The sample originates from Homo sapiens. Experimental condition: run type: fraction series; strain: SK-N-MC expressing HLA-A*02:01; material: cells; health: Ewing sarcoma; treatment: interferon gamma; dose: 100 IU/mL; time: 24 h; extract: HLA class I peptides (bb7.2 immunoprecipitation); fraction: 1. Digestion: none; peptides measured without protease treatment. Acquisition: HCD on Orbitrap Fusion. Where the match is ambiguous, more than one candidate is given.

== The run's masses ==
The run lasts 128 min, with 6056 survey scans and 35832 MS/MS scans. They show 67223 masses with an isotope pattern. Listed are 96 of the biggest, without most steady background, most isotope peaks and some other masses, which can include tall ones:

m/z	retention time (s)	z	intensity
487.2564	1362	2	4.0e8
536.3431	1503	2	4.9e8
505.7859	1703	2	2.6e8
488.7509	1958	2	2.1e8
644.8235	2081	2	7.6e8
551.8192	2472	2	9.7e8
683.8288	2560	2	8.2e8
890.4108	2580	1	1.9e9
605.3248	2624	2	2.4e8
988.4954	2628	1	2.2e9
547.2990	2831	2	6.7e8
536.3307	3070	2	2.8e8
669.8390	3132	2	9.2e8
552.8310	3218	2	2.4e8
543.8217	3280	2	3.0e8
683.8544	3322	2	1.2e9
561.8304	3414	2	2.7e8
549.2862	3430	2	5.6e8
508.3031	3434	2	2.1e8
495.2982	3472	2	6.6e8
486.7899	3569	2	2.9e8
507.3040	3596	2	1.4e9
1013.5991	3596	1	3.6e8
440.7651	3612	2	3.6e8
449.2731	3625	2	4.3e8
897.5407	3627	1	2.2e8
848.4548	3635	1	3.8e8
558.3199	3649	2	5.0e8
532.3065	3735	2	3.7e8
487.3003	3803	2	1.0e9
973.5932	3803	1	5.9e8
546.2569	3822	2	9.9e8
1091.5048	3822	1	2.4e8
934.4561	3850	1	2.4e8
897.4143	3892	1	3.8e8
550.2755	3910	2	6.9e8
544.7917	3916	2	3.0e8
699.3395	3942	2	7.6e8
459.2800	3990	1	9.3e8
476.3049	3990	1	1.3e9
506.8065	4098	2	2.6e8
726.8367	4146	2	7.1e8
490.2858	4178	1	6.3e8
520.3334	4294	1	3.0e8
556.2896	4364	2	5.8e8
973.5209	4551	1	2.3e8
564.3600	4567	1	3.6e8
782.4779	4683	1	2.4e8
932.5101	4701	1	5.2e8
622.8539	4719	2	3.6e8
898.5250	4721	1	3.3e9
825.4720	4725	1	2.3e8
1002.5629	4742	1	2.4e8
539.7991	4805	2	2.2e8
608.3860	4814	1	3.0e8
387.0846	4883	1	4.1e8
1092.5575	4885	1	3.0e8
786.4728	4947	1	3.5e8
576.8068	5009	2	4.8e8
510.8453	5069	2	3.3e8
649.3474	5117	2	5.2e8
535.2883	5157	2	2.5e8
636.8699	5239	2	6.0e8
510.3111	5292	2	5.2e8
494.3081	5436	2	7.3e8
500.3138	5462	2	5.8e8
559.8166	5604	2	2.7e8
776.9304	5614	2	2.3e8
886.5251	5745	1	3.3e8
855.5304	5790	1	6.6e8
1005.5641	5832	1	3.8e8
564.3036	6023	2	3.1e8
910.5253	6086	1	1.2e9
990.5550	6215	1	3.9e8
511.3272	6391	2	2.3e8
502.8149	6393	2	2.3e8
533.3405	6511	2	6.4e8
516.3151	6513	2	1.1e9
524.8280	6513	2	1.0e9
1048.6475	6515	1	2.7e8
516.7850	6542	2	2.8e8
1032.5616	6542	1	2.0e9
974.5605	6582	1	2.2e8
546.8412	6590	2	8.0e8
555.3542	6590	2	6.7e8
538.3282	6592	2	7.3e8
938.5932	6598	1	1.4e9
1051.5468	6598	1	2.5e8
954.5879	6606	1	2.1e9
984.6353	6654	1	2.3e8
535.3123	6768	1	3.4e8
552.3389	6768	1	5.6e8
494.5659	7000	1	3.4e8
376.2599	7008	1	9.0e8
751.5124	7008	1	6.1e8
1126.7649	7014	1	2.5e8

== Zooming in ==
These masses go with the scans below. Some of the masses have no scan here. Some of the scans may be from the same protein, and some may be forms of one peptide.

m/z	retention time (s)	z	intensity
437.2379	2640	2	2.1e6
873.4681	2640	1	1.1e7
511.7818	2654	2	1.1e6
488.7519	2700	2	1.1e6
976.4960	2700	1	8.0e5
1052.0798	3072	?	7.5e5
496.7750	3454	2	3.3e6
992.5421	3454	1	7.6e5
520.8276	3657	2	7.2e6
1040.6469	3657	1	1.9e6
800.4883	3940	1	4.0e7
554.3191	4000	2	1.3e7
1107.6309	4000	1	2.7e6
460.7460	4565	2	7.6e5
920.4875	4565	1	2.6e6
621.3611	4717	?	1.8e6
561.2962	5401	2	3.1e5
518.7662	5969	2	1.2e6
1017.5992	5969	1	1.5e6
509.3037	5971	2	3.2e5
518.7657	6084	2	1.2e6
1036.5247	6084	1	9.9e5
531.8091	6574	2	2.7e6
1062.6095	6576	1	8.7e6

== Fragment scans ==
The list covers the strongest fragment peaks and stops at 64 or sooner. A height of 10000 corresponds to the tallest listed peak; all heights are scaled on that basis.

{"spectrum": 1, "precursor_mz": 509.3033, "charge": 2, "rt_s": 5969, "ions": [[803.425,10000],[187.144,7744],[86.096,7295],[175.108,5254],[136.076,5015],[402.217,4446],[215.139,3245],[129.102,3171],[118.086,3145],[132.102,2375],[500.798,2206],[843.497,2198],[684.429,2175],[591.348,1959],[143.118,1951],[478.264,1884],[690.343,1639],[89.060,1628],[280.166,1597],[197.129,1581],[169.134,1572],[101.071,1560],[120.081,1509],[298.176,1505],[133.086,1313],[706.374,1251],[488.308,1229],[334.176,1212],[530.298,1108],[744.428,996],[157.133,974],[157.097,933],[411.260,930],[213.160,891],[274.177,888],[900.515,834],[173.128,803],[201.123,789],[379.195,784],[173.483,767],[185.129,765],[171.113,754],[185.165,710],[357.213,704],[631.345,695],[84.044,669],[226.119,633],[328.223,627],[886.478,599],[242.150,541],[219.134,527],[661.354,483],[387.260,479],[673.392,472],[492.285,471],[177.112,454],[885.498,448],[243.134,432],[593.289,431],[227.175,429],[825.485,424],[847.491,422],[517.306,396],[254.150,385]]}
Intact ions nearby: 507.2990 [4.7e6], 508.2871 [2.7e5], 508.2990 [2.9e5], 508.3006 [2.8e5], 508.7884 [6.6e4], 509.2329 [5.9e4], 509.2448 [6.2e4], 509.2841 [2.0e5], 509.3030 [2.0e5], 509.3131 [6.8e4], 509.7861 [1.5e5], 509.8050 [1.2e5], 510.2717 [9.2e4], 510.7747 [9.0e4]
Peak identities: y1 +V at 118.086 | y2 +G at 175.108 | y3 +V at 274.177 | y4 +L at 387.260 | y5 +T at 488.308 | y7 +PV at 684.429 | y8 +Y at 847.491 | b2 +GL at 171.113 | b3 +Y at 334.176 | b5 +PV at 530.298 | b6 +T at 631.345 | b7 +L at 744.428 | b8 +V at 843.497 | b9 +G at 900.515 | y2-18 at 157.097 | b8-18 at 825.485 | a2 at 143.118 | internal PVT-18 at 280.166 | internal PVT at 298.176 | internal PVTL at 411.260 | imm L/I at 86.096 | imm Y at 136.076
Top hit: GLYPVTLVGV
Chance of being right: 0.99

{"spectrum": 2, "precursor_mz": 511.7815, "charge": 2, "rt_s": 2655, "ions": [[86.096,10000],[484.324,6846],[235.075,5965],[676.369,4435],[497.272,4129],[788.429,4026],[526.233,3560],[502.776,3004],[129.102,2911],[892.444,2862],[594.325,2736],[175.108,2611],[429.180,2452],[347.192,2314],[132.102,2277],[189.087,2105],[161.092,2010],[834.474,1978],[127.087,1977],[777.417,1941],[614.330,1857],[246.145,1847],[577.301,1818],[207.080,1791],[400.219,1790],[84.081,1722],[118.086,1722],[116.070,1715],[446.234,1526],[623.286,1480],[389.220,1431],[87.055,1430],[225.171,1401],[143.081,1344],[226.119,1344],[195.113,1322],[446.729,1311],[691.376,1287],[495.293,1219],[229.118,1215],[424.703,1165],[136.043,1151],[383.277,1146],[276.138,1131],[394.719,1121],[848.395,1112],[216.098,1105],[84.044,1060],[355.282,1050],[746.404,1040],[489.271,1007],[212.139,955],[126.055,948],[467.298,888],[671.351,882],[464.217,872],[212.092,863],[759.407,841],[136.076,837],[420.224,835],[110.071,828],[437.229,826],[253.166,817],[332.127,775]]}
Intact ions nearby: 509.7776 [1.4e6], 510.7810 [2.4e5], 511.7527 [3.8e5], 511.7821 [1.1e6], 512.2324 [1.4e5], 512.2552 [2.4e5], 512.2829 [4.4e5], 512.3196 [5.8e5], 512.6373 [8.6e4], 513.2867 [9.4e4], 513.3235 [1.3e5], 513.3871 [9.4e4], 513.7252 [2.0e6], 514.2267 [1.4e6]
Peak identities: y1 +L at 132.102 | y2 +N at 246.145 | y3 +T at 347.192 | y7 at 834.474 | b2 +ST at 189.087 | b4 +M[Oxidation]K at 464.217 | b5 +L at 577.301 | b6 +V at 676.369 | b7 +T at 777.417 | b8(2+) +N at 446.234 | y2-17 at 229.118 | b4-64 at 400.219 | b7-18 at 759.407 | b8-18(2+) at 437.229 | a2 at 161.092 | precursor-18(2+) at 502.776 | internal M[Oxidation]KL at 389.220 | imm K-17 at 84.081 | imm L/I at 86.096 | imm N at 87.055
Top hit: STM[Oxidation]KLVTNL
Chance of being right: 0.99

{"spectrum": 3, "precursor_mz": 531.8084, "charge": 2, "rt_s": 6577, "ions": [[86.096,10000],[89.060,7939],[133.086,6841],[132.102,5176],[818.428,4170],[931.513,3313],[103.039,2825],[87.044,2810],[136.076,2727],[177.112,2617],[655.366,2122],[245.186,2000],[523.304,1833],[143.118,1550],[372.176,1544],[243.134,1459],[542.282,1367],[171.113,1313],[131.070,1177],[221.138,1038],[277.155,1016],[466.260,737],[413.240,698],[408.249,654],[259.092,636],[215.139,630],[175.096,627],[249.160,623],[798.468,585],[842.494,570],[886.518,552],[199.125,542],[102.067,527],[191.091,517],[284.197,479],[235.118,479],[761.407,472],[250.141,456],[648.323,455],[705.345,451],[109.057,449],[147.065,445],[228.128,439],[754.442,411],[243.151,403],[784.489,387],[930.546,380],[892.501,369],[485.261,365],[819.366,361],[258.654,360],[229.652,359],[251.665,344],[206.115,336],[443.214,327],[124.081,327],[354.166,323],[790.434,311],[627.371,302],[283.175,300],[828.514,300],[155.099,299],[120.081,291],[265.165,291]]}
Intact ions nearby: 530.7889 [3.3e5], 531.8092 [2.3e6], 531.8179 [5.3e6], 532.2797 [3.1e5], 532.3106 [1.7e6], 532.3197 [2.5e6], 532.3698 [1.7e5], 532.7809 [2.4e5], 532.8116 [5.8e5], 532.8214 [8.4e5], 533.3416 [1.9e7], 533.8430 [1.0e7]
Peak identities: y1 +L at 132.102 | y2 +L at 245.186 | y3 +Y at 408.249 | y7 at 892.501 | b2 +AV at 171.113 | b3 +L at 284.197 | b4 +E at 413.240 | b5 +E at 542.282 | b6 +I at 655.366 | b7 +Y at 818.428 | b8 +L at 931.513 | y6-18 at 761.407 | a2 at 143.118 | a6 at 627.371 | a7 at 790.434 | internal LE-28 at 215.139 | internal LE at 243.134 | internal IY-28 at 249.160 | internal EE at 259.092 | internal IY at 277.155 | internal LEE-18 at 354.166 | internal LEE at 372.176 | internal LEEI at 485.261 | imm L/I at 86.096 | imm Y at 136.076
Top hit: AVLEEIYLL
Chance of being right: 0.99

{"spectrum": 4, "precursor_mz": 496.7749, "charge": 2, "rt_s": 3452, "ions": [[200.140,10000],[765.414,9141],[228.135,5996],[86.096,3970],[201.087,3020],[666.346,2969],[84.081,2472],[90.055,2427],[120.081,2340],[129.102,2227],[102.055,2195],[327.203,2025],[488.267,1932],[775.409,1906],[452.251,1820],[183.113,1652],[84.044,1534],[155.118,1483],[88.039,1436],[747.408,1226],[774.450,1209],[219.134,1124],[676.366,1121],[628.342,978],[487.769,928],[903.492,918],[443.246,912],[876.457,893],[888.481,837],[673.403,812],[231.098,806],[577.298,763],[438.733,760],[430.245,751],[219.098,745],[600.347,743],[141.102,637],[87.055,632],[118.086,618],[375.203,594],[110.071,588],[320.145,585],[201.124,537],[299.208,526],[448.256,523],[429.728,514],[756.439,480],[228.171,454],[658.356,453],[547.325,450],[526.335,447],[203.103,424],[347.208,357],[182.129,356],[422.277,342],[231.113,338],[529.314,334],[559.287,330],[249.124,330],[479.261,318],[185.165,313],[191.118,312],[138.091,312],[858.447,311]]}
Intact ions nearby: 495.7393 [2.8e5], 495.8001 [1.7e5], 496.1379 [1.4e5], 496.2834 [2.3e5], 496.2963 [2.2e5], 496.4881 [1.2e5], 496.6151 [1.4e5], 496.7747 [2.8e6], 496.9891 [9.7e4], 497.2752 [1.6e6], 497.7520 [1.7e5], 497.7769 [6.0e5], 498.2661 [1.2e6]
Peak identities: y1 +A at 90.055 | y2 +E at 219.098 | y3 +T at 320.145 | y6 +KAF at 666.346 | y7 +V at 765.414 | b2 +NL at 228.135 | b3 +V at 327.203 | b5 +KA at 526.335 | b6 +F at 673.403 | b7 +T at 774.450 | b8 +E at 903.492 | b8(2+) at 452.251 | y2-18 at 201.087 | y7-18 at 747.408 | b7-18 at 756.439 | b8-18(2+) at 443.246 | a1 at 87.055 | a2 at 200.140 | a3 at 299.208 | precursor-18(2+) at 487.769 | internal TE-28 at 203.103 | internal VK at 228.171 | internal TE at 231.098 | internal FT-18 at 231.113 | internal FT at 249.124 | internal KAF at 347.208 | internal KAFT at 448.256 | imm E-18 at 84.044 | imm K-17 at 84.081 | imm L/I at 86.096 | imm E at 102.055 | imm F at 120.081
Top hit: NLVKAFTEA
Chance of being right: 0.99

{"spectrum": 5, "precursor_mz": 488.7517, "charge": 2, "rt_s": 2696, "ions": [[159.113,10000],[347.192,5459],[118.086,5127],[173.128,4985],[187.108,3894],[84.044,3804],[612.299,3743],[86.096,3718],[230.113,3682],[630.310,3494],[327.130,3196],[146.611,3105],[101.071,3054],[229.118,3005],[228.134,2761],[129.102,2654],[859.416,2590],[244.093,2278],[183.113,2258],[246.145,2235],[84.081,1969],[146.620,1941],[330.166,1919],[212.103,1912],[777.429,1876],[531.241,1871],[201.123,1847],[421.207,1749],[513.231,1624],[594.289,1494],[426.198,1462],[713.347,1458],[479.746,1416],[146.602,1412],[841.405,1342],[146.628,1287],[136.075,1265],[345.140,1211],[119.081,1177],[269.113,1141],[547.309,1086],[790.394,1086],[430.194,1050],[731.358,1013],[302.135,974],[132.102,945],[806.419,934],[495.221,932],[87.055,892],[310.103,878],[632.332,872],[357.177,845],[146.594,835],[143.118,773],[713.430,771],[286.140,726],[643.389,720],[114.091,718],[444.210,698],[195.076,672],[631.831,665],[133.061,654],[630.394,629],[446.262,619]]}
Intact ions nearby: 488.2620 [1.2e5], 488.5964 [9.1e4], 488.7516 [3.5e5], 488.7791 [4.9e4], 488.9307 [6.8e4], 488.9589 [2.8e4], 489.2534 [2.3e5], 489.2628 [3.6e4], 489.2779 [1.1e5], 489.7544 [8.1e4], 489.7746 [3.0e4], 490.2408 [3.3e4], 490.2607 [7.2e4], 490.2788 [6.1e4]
Peak identities: y1 +V at 118.086 | y2 +Q at 246.145 | y3 +T at 347.192 | y4 +V at 446.262 | y5 +T at 547.309 | y7 +DQ at 790.394 | b2 +SV at 187.108 | b3 +D at 302.135 | b4 +Q at 430.194 | b5 +T at 531.241 | b6 +V at 630.310 | b7 +T at 731.358 | b8 +Q at 859.416 | y2-18 at 228.134 | y2-17 at 229.118 | y3-17 at 330.166 | b5-18 at 513.231 | b6-18 at 612.299 | b7-18 at 713.347 | b8-18 at 841.405 | a2 at 159.113 | precursor-18(2+) at 479.746 | internal TV-28 at 173.128 | internal TV-18 at 183.113 | internal TV at 201.123 | internal QT-18 at 212.103 | internal QT at 230.113 | internal DQ at 244.093 | internal DQT-18 at 327.130 | internal DQT at 345.140 | internal VDQT at 444.210 | imm Q-17 at 84.044 | imm Q at 101.071
Top hit: SVDQTVTQV
Chance of being right: 0.99

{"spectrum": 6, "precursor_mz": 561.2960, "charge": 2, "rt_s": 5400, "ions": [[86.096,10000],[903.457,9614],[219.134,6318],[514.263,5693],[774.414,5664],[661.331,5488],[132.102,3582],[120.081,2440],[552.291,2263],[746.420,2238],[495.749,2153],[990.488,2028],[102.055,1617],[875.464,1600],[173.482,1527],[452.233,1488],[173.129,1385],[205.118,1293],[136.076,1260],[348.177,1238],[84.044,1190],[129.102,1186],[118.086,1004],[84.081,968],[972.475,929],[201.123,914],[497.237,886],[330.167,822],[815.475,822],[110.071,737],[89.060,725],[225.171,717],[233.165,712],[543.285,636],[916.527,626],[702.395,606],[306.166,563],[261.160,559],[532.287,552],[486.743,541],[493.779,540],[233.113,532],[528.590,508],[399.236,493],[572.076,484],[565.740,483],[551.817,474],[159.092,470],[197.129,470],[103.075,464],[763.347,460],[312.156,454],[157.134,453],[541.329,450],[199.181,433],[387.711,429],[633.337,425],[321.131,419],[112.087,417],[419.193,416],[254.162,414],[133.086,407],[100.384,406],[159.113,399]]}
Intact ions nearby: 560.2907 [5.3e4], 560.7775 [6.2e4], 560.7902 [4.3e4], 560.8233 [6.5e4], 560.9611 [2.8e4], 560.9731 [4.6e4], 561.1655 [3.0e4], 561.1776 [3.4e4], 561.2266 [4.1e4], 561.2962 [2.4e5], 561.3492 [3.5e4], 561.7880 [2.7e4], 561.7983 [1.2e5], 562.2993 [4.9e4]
Peak identities: y1 +L at 132.102 | y2 +S at 219.134 | y3 +E at 348.177 | b3 +RIE at 399.236 | b4 +D at 514.263 | b5 +F at 661.331 | b6 +I at 774.414 | b6(2+) at 387.711 | b7 +E at 903.457 | b7(2+) at 452.233 | b8 +S at 990.488 | b8(2+) at 495.749 | y2-18 at 201.123 | y3-18 at 330.167 | b4-17 at 497.237 | b8-18 at 972.475 | b8-18(2+) at 486.743 | a5 at 633.337 | a6 at 746.420 | a7 at 875.464 | precursor-18(2+) at 552.291 | internal FI-28 at 233.165 | internal FI at 261.160 | imm E-18 at 84.044 | imm L/I at 86.096 | imm E at 102.055 | imm R-17 at 112.087 | imm F at 120.081
Top hit: RIEDFIESL
Chance of being right: 0.99

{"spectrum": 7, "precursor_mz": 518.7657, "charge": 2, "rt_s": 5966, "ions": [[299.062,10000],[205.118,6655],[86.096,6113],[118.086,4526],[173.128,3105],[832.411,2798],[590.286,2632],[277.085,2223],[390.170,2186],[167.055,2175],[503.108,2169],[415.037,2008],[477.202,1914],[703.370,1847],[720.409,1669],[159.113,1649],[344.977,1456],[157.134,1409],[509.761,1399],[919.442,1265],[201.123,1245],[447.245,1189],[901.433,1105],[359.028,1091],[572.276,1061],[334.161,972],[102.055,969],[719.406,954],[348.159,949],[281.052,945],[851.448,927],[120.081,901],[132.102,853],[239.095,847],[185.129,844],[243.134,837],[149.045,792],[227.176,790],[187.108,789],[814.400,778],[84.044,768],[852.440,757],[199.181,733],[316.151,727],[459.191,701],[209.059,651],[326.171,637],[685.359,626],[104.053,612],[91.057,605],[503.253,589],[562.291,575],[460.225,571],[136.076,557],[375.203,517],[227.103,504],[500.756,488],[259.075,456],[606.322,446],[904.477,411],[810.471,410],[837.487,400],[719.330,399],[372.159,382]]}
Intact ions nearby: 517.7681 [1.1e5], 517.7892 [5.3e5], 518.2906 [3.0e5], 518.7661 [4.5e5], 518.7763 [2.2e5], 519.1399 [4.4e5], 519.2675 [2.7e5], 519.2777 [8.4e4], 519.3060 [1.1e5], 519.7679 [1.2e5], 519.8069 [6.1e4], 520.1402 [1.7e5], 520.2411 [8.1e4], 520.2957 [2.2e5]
Peak identities: y1 +V at 118.086 | y2 +S at 205.118 | y3 +E at 334.161 | y4 +L at 447.245 | b2 +SI at 201.123 | b3 +M[Oxidation] at 348.159 | b4 +E at 477.202 | b5 +L at 590.286 | b6 +L at 703.370 | b7 +E at 832.411 | b8 +S at 919.442 | y2-18 at 187.108 | y3-18 at 316.151 | b4-18 at 459.191 | b5-18 at 572.276 | b6-18 at 685.359 | b7-18 at 814.400 | b8-18 at 901.433 | a2 at 173.128 | a5 at 562.291 | precursor-18(2+) at 509.761 | internal LL-28 at 199.181 | internal LL at 227.176 | internal EL at 243.134 | internal M[Oxidation]E-18 at 259.075 | internal M[Oxidation]E at 277.085 | internal IM[Oxidation]E-18 at 372.159 | internal IM[Oxidation]E at 390.170 | internal IM[Oxidation]EL at 503.253 | imm E-18 at 84.044 | imm L/I at 86.096 | imm E at 102.055 | imm M at 104.053
Top hit: SIM[Oxidation]ELLESV
Chance of being right: 0.99

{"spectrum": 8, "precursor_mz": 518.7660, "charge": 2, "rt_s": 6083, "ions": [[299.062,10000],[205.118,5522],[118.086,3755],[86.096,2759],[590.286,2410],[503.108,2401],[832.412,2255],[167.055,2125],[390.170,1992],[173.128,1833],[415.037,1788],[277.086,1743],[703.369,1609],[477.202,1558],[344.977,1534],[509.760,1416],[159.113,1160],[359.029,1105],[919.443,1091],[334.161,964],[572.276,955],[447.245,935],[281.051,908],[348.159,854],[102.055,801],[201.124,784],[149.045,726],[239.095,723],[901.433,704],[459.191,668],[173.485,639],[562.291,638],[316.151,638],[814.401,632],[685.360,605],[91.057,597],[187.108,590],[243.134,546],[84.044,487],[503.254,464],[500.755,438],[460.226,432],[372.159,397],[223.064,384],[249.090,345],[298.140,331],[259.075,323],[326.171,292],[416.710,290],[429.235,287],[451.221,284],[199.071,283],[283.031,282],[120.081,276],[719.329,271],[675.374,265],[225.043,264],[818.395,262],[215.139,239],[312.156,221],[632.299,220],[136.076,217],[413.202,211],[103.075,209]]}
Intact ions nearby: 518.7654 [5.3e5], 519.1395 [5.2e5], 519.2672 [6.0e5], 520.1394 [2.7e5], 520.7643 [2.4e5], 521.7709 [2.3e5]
Same precursor as scan 7, but 2 min later. The peaks in common include scan 7's b5, b6, b7, b8, y1, y2, y3 and y4.
Peak identities: y1 +V at 118.086 | y2 +S at 205.118 | y3 +E at 334.161 | y4 +L at 447.245 | b2 +SI at 201.124 | b3 +M[Oxidation] at 348.159 | b4 +E at 477.202 | b5 +L at 590.286 | b6 +L at 703.369 | b7 +E at 832.412 | b8 +S at 919.443 | y2-18 at 187.108 | y3-18 at 316.151 | y4-18 at 429.235 | y7-18 at 818.395 | b4-64 at 413.202 | b4-18 at 459.191 | b5-18 at 572.276 | b6-18 at 685.360 | b7-18 at 814.401 | b8-18 at 901.433 | a2 at 173.128 | a5 at 562.291 | a6 at 675.374 | precursor-18(2+) at 509.760 | internal EL-28 at 215.139 | internal EL at 243.134 | internal M[Oxidation]E-28 at 249.090 | internal M[Oxidation]E-18 at 259.075 | internal M[Oxidation]E at 277.086 | internal IM[Oxidation]E-18 at 372.159 | internal IM[Oxidation]E at 390.170 | internal IM[Oxidation]EL at 503.254 | imm E-18 at 84.044 | imm L/I at 86.096 | imm E at 102.055
Top hit: SIM[Oxidation]ELLESV
Chance of being right: 0.99

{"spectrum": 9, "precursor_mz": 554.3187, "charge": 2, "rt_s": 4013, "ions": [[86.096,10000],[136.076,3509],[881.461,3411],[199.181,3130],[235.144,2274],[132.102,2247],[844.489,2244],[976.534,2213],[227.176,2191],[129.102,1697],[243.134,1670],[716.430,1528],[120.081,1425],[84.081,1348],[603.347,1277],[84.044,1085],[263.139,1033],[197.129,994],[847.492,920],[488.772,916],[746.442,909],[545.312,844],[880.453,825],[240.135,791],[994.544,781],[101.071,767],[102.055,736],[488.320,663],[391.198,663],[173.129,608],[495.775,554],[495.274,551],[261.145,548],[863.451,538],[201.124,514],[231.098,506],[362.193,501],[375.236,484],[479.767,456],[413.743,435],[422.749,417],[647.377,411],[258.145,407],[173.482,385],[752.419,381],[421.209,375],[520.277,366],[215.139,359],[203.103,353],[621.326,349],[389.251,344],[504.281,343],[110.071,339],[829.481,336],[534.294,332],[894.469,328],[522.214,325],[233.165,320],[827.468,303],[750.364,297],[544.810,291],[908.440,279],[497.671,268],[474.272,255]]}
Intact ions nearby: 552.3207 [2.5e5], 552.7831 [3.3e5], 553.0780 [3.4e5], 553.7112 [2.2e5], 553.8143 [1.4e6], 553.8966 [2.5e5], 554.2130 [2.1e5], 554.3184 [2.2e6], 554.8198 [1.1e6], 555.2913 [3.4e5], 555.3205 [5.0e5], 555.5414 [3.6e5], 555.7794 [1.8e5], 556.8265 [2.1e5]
Peak identities: y1 +I at 132.102 | y2 +E at 261.145 | y3 +T at 362.193 | y6 +KYV at 752.419 | y7 +E at 881.461 | y8 +L at 994.544 | b2 +IL at 227.176 | b5 +EKY at 647.377 | b6 +V at 746.442 | b7 +T at 847.492 | b8 +E at 976.534 | b8(2+) at 488.772 | y2-18 at 243.134 | y7-18 at 863.451 | b7-18 at 829.481 | b8-18(2+) at 479.767 | a2 at 199.181 | precursor-18(2+) at 545.312 | internal VT-28 at 173.129 | internal VT at 201.124 | internal TE-28 at 203.103 | internal TE at 231.098 | internal YV-28 at 235.144 | internal EK-18 at 240.135 | internal EK at 258.145 | internal YV at 263.139 | internal EKY at 421.209 | internal EKYV at 520.277 | internal LEKY at 534.294 | imm E-18 at 84.044 | imm K-17 at 84.081 | imm L/I at 86.096 | imm E at 102.055 | imm Y at 136.076
Top hit: ILEKYVTEI
Chance of being right: 0.99

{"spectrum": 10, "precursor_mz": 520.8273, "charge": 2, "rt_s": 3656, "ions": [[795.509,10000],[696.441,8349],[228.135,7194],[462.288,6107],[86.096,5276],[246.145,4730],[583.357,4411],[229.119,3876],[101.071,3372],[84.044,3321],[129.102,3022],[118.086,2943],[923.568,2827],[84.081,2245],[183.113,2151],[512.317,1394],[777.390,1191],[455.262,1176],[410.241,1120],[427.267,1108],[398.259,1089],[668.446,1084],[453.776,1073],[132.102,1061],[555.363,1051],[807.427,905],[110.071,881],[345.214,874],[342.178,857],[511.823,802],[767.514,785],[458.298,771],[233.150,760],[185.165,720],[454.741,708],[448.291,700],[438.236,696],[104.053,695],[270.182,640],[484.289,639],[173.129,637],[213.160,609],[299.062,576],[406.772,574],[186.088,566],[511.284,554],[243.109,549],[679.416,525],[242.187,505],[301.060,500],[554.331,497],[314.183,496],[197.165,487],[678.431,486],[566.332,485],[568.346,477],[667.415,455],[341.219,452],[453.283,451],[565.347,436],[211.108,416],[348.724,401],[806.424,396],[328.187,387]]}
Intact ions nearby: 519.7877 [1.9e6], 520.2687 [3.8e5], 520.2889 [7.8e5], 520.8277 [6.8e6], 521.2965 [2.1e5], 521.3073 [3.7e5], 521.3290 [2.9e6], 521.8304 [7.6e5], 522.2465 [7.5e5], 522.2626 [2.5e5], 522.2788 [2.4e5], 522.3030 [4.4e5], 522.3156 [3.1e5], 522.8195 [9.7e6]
Peak identities: y1 +V at 118.086 | y2 +Q at 246.145 | y3 +V at 345.214 | y4 +L at 458.298 | b2 +KL at 242.187 | b4 +GQ at 427.267 | b5 +G at 484.289 | b6 +V at 583.357 | b7 +L at 696.441 | b7(2+) at 348.724 | b8 +V at 795.509 | b8(2+) at 398.259 | b9 +Q at 923.568 | b9(2+) at 462.288 | y2-18 at 228.135 | y2-17 at 229.119 | y3-17 at 328.187 | b4-17 at 410.241 | b6-18 at 565.347 | b6-17 at 566.332 | b7-18 at 678.431 | b7-17 at 679.416 | b9-18(2+) at 453.283 | b9-17(2+) at 453.776 | a6 at 555.363 | a7 at 668.446 | a8 at 767.514 | precursor-18(2+) at 511.823 | precursor-17(2+) at 512.317 | internal VL-28 at 185.165 | internal GQ at 186.088 | internal VL at 213.160 | internal GQG at 243.109 | internal GVL at 270.182 | internal LVQ at 341.219 | internal GQGV at 342.178 | imm Q-17 at 84.044 | imm K-17 at 84.081 | imm L/I at 86.096 | imm Q at 101.071
Top hit: KLGQGVLVQV
Chance of being right: 0.99

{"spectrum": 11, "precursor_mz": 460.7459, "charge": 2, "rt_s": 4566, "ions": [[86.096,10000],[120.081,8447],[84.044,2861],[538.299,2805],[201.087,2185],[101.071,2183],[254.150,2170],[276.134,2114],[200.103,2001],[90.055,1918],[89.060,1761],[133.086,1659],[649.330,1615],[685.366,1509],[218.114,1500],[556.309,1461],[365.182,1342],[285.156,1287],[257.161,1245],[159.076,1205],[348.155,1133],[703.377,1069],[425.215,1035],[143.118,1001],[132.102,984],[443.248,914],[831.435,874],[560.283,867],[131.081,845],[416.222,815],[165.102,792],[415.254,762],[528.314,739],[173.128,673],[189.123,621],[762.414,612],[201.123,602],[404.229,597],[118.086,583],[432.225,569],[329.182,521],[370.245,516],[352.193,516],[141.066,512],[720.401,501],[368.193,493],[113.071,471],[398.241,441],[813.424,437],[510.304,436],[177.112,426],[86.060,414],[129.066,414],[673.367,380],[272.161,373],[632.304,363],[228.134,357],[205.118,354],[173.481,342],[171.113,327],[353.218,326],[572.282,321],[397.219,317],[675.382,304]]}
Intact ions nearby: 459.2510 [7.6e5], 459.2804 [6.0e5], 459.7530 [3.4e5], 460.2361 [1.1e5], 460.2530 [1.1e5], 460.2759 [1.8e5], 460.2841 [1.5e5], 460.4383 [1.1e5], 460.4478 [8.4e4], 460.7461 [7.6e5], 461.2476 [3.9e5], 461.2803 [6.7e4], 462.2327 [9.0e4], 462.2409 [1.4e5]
Peak identities: y1 +A at 90.055 | y2 +Q at 218.114 | y3 +F at 365.182 | y7 at 649.330 | y8 +I at 762.414 | b2 +GT at 159.076 | b3 +I at 272.161 | b4 +G at 329.182 | b7 +GGI at 556.309 | b8 +F at 703.377 | b9 +Q at 831.435 | y2-18 at 200.103 | y2-17 at 201.087 | y3-17 at 348.155 | y7-17 at 632.304 | b2-18 at 141.066 | b3-18 at 254.150 | b5-18 at 368.193 | b6-18 at 425.215 | b7-18 at 538.299 | b8-18 at 685.366 | b9-18 at 813.424 | a2 at 131.081 | a7 at 528.314 | a8 at 675.382 | internal IG-28 at 143.118 | internal IG at 171.113 | internal IGG at 228.134 | internal FQ at 276.134 | internal IGGG at 285.156 | imm Q-17 at 84.044 | imm L/I at 86.096 | imm Q at 101.071 | imm F at 120.081
Top hit: GTIGGGIFQA
Chance of being right: 0.99

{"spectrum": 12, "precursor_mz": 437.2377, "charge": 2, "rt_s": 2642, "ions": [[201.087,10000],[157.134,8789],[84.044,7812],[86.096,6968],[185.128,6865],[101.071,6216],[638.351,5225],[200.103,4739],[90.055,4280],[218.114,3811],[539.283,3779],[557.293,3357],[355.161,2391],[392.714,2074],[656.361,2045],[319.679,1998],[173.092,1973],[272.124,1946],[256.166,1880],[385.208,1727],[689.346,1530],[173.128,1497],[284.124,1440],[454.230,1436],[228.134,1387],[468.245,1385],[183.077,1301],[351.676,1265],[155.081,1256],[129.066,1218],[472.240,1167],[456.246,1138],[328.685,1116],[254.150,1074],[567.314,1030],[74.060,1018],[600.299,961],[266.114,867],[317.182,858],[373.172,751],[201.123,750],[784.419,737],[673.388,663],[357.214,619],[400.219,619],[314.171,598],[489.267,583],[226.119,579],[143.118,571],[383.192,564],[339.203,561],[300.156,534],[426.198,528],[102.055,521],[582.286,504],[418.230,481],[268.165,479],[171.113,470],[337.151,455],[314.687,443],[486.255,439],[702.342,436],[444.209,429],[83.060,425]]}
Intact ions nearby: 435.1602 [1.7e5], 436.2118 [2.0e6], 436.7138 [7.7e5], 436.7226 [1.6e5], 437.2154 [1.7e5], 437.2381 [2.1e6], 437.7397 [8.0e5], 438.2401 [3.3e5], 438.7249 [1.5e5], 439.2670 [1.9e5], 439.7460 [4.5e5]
Peak identities: y1 +A at 90.055 | y2 +Q at 218.114 | y3 +V at 317.182 | y4 +T at 418.230 | y5 +A at 489.267 | y7 +AE at 689.346 | b2 +AL at 185.128 | b3 +A at 256.166 | b4 +E at 385.208 | b5 +A at 456.246 | b6 +T at 557.293 | b7 +V at 656.361 | b8 +Q at 784.419 | y2-18 at 200.103 | y2-17 at 201.087 | y3-17 at 300.156 | y4-18 at 400.219 | y5-17 at 472.240 | y6-18 at 600.299 | b6-18 at 539.283 | b7-18 at 638.351 | a2 at 157.134 | a4 at 357.214 | internal AT-18 at 155.081 | internal AT at 173.092 | internal TV-28 at 173.128 | internal TV at 201.123 | internal VQ at 228.134 | internal AEA at 272.124 | internal LAE at 314.171 | internal AEAT at 373.172 | imm T at 74.060 | imm E-18 at 84.044 | imm L/I at 86.096 | imm Q at 101.071 | imm E at 102.055
Top hit: ALAEATVQA
Chance of being right: 0.99

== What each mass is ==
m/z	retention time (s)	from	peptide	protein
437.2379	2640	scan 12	ALAEATVQA	VPS13A
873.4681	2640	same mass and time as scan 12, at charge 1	ALAEATVQA	VPS13A
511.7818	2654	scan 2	STM[Oxidation]KLVTNL	ITPR1
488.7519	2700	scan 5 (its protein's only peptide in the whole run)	SVDQTVTQV	DEPDC5 (rests on one peptide)
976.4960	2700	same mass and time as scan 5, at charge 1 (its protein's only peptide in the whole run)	SVDQTVTQV	DEPDC5 (rests on one peptide)
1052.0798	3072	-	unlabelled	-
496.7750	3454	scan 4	NLVKAFTEA	VPS13A
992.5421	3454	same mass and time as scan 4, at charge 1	NLVKAFTEA	VPS13A
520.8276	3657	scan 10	KLGQGVLVQV	EXOSC2
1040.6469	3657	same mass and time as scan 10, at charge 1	KLGQGVLVQV	EXOSC2
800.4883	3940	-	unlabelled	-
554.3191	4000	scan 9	ILEKYVTEI	ITPR1
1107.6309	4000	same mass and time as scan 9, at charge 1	ILEKYVTEI	ITPR1
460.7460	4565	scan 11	GTIGGGIFQA	TIMM17A
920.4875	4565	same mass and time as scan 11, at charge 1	GTIGGGIFQA	TIMM17A
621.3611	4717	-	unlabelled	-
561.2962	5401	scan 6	RIEDFIESL	TRAPPC9
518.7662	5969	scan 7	SIM[Oxidation]ELLESV	VPS13A
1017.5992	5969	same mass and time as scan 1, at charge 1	GLYPVTLVGV	TRAPPC9
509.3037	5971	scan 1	GLYPVTLVGV	TRAPPC9
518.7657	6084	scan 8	SIM[Oxidation]ELLESV	VPS13A
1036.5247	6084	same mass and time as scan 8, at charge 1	SIM[Oxidation]ELLESV	VPS13A
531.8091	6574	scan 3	AVLEEIYLL	VPS13A
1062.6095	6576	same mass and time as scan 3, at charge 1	AVLEEIYLL	VPS13A

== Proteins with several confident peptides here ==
- Scans 1 and 6: 2 peptides of Trafficking protein particle complex subunit 9 (TRAPPC9, Q96Q05). These scans cover residues 147-155 and 641-650 of its 1148 residues.
- Scans 2 and 9: 2 peptides of Inositol 1,4,5-trisphosphate-gated calcium channel ITPR1 (ITPR1, Q14643). These scans cover residues 1483-1491 and 2712-2720 of its 2758 residues.
- Scans 3, 4, 7, 8 and 12: 4 peptides of Intermembrane lipid transfer protein VPS13A (VPS13A, Q96RL7). These scans cover residues 81-89, 297-305, 1181-1189 and 1855-1863 of its 3174 residues.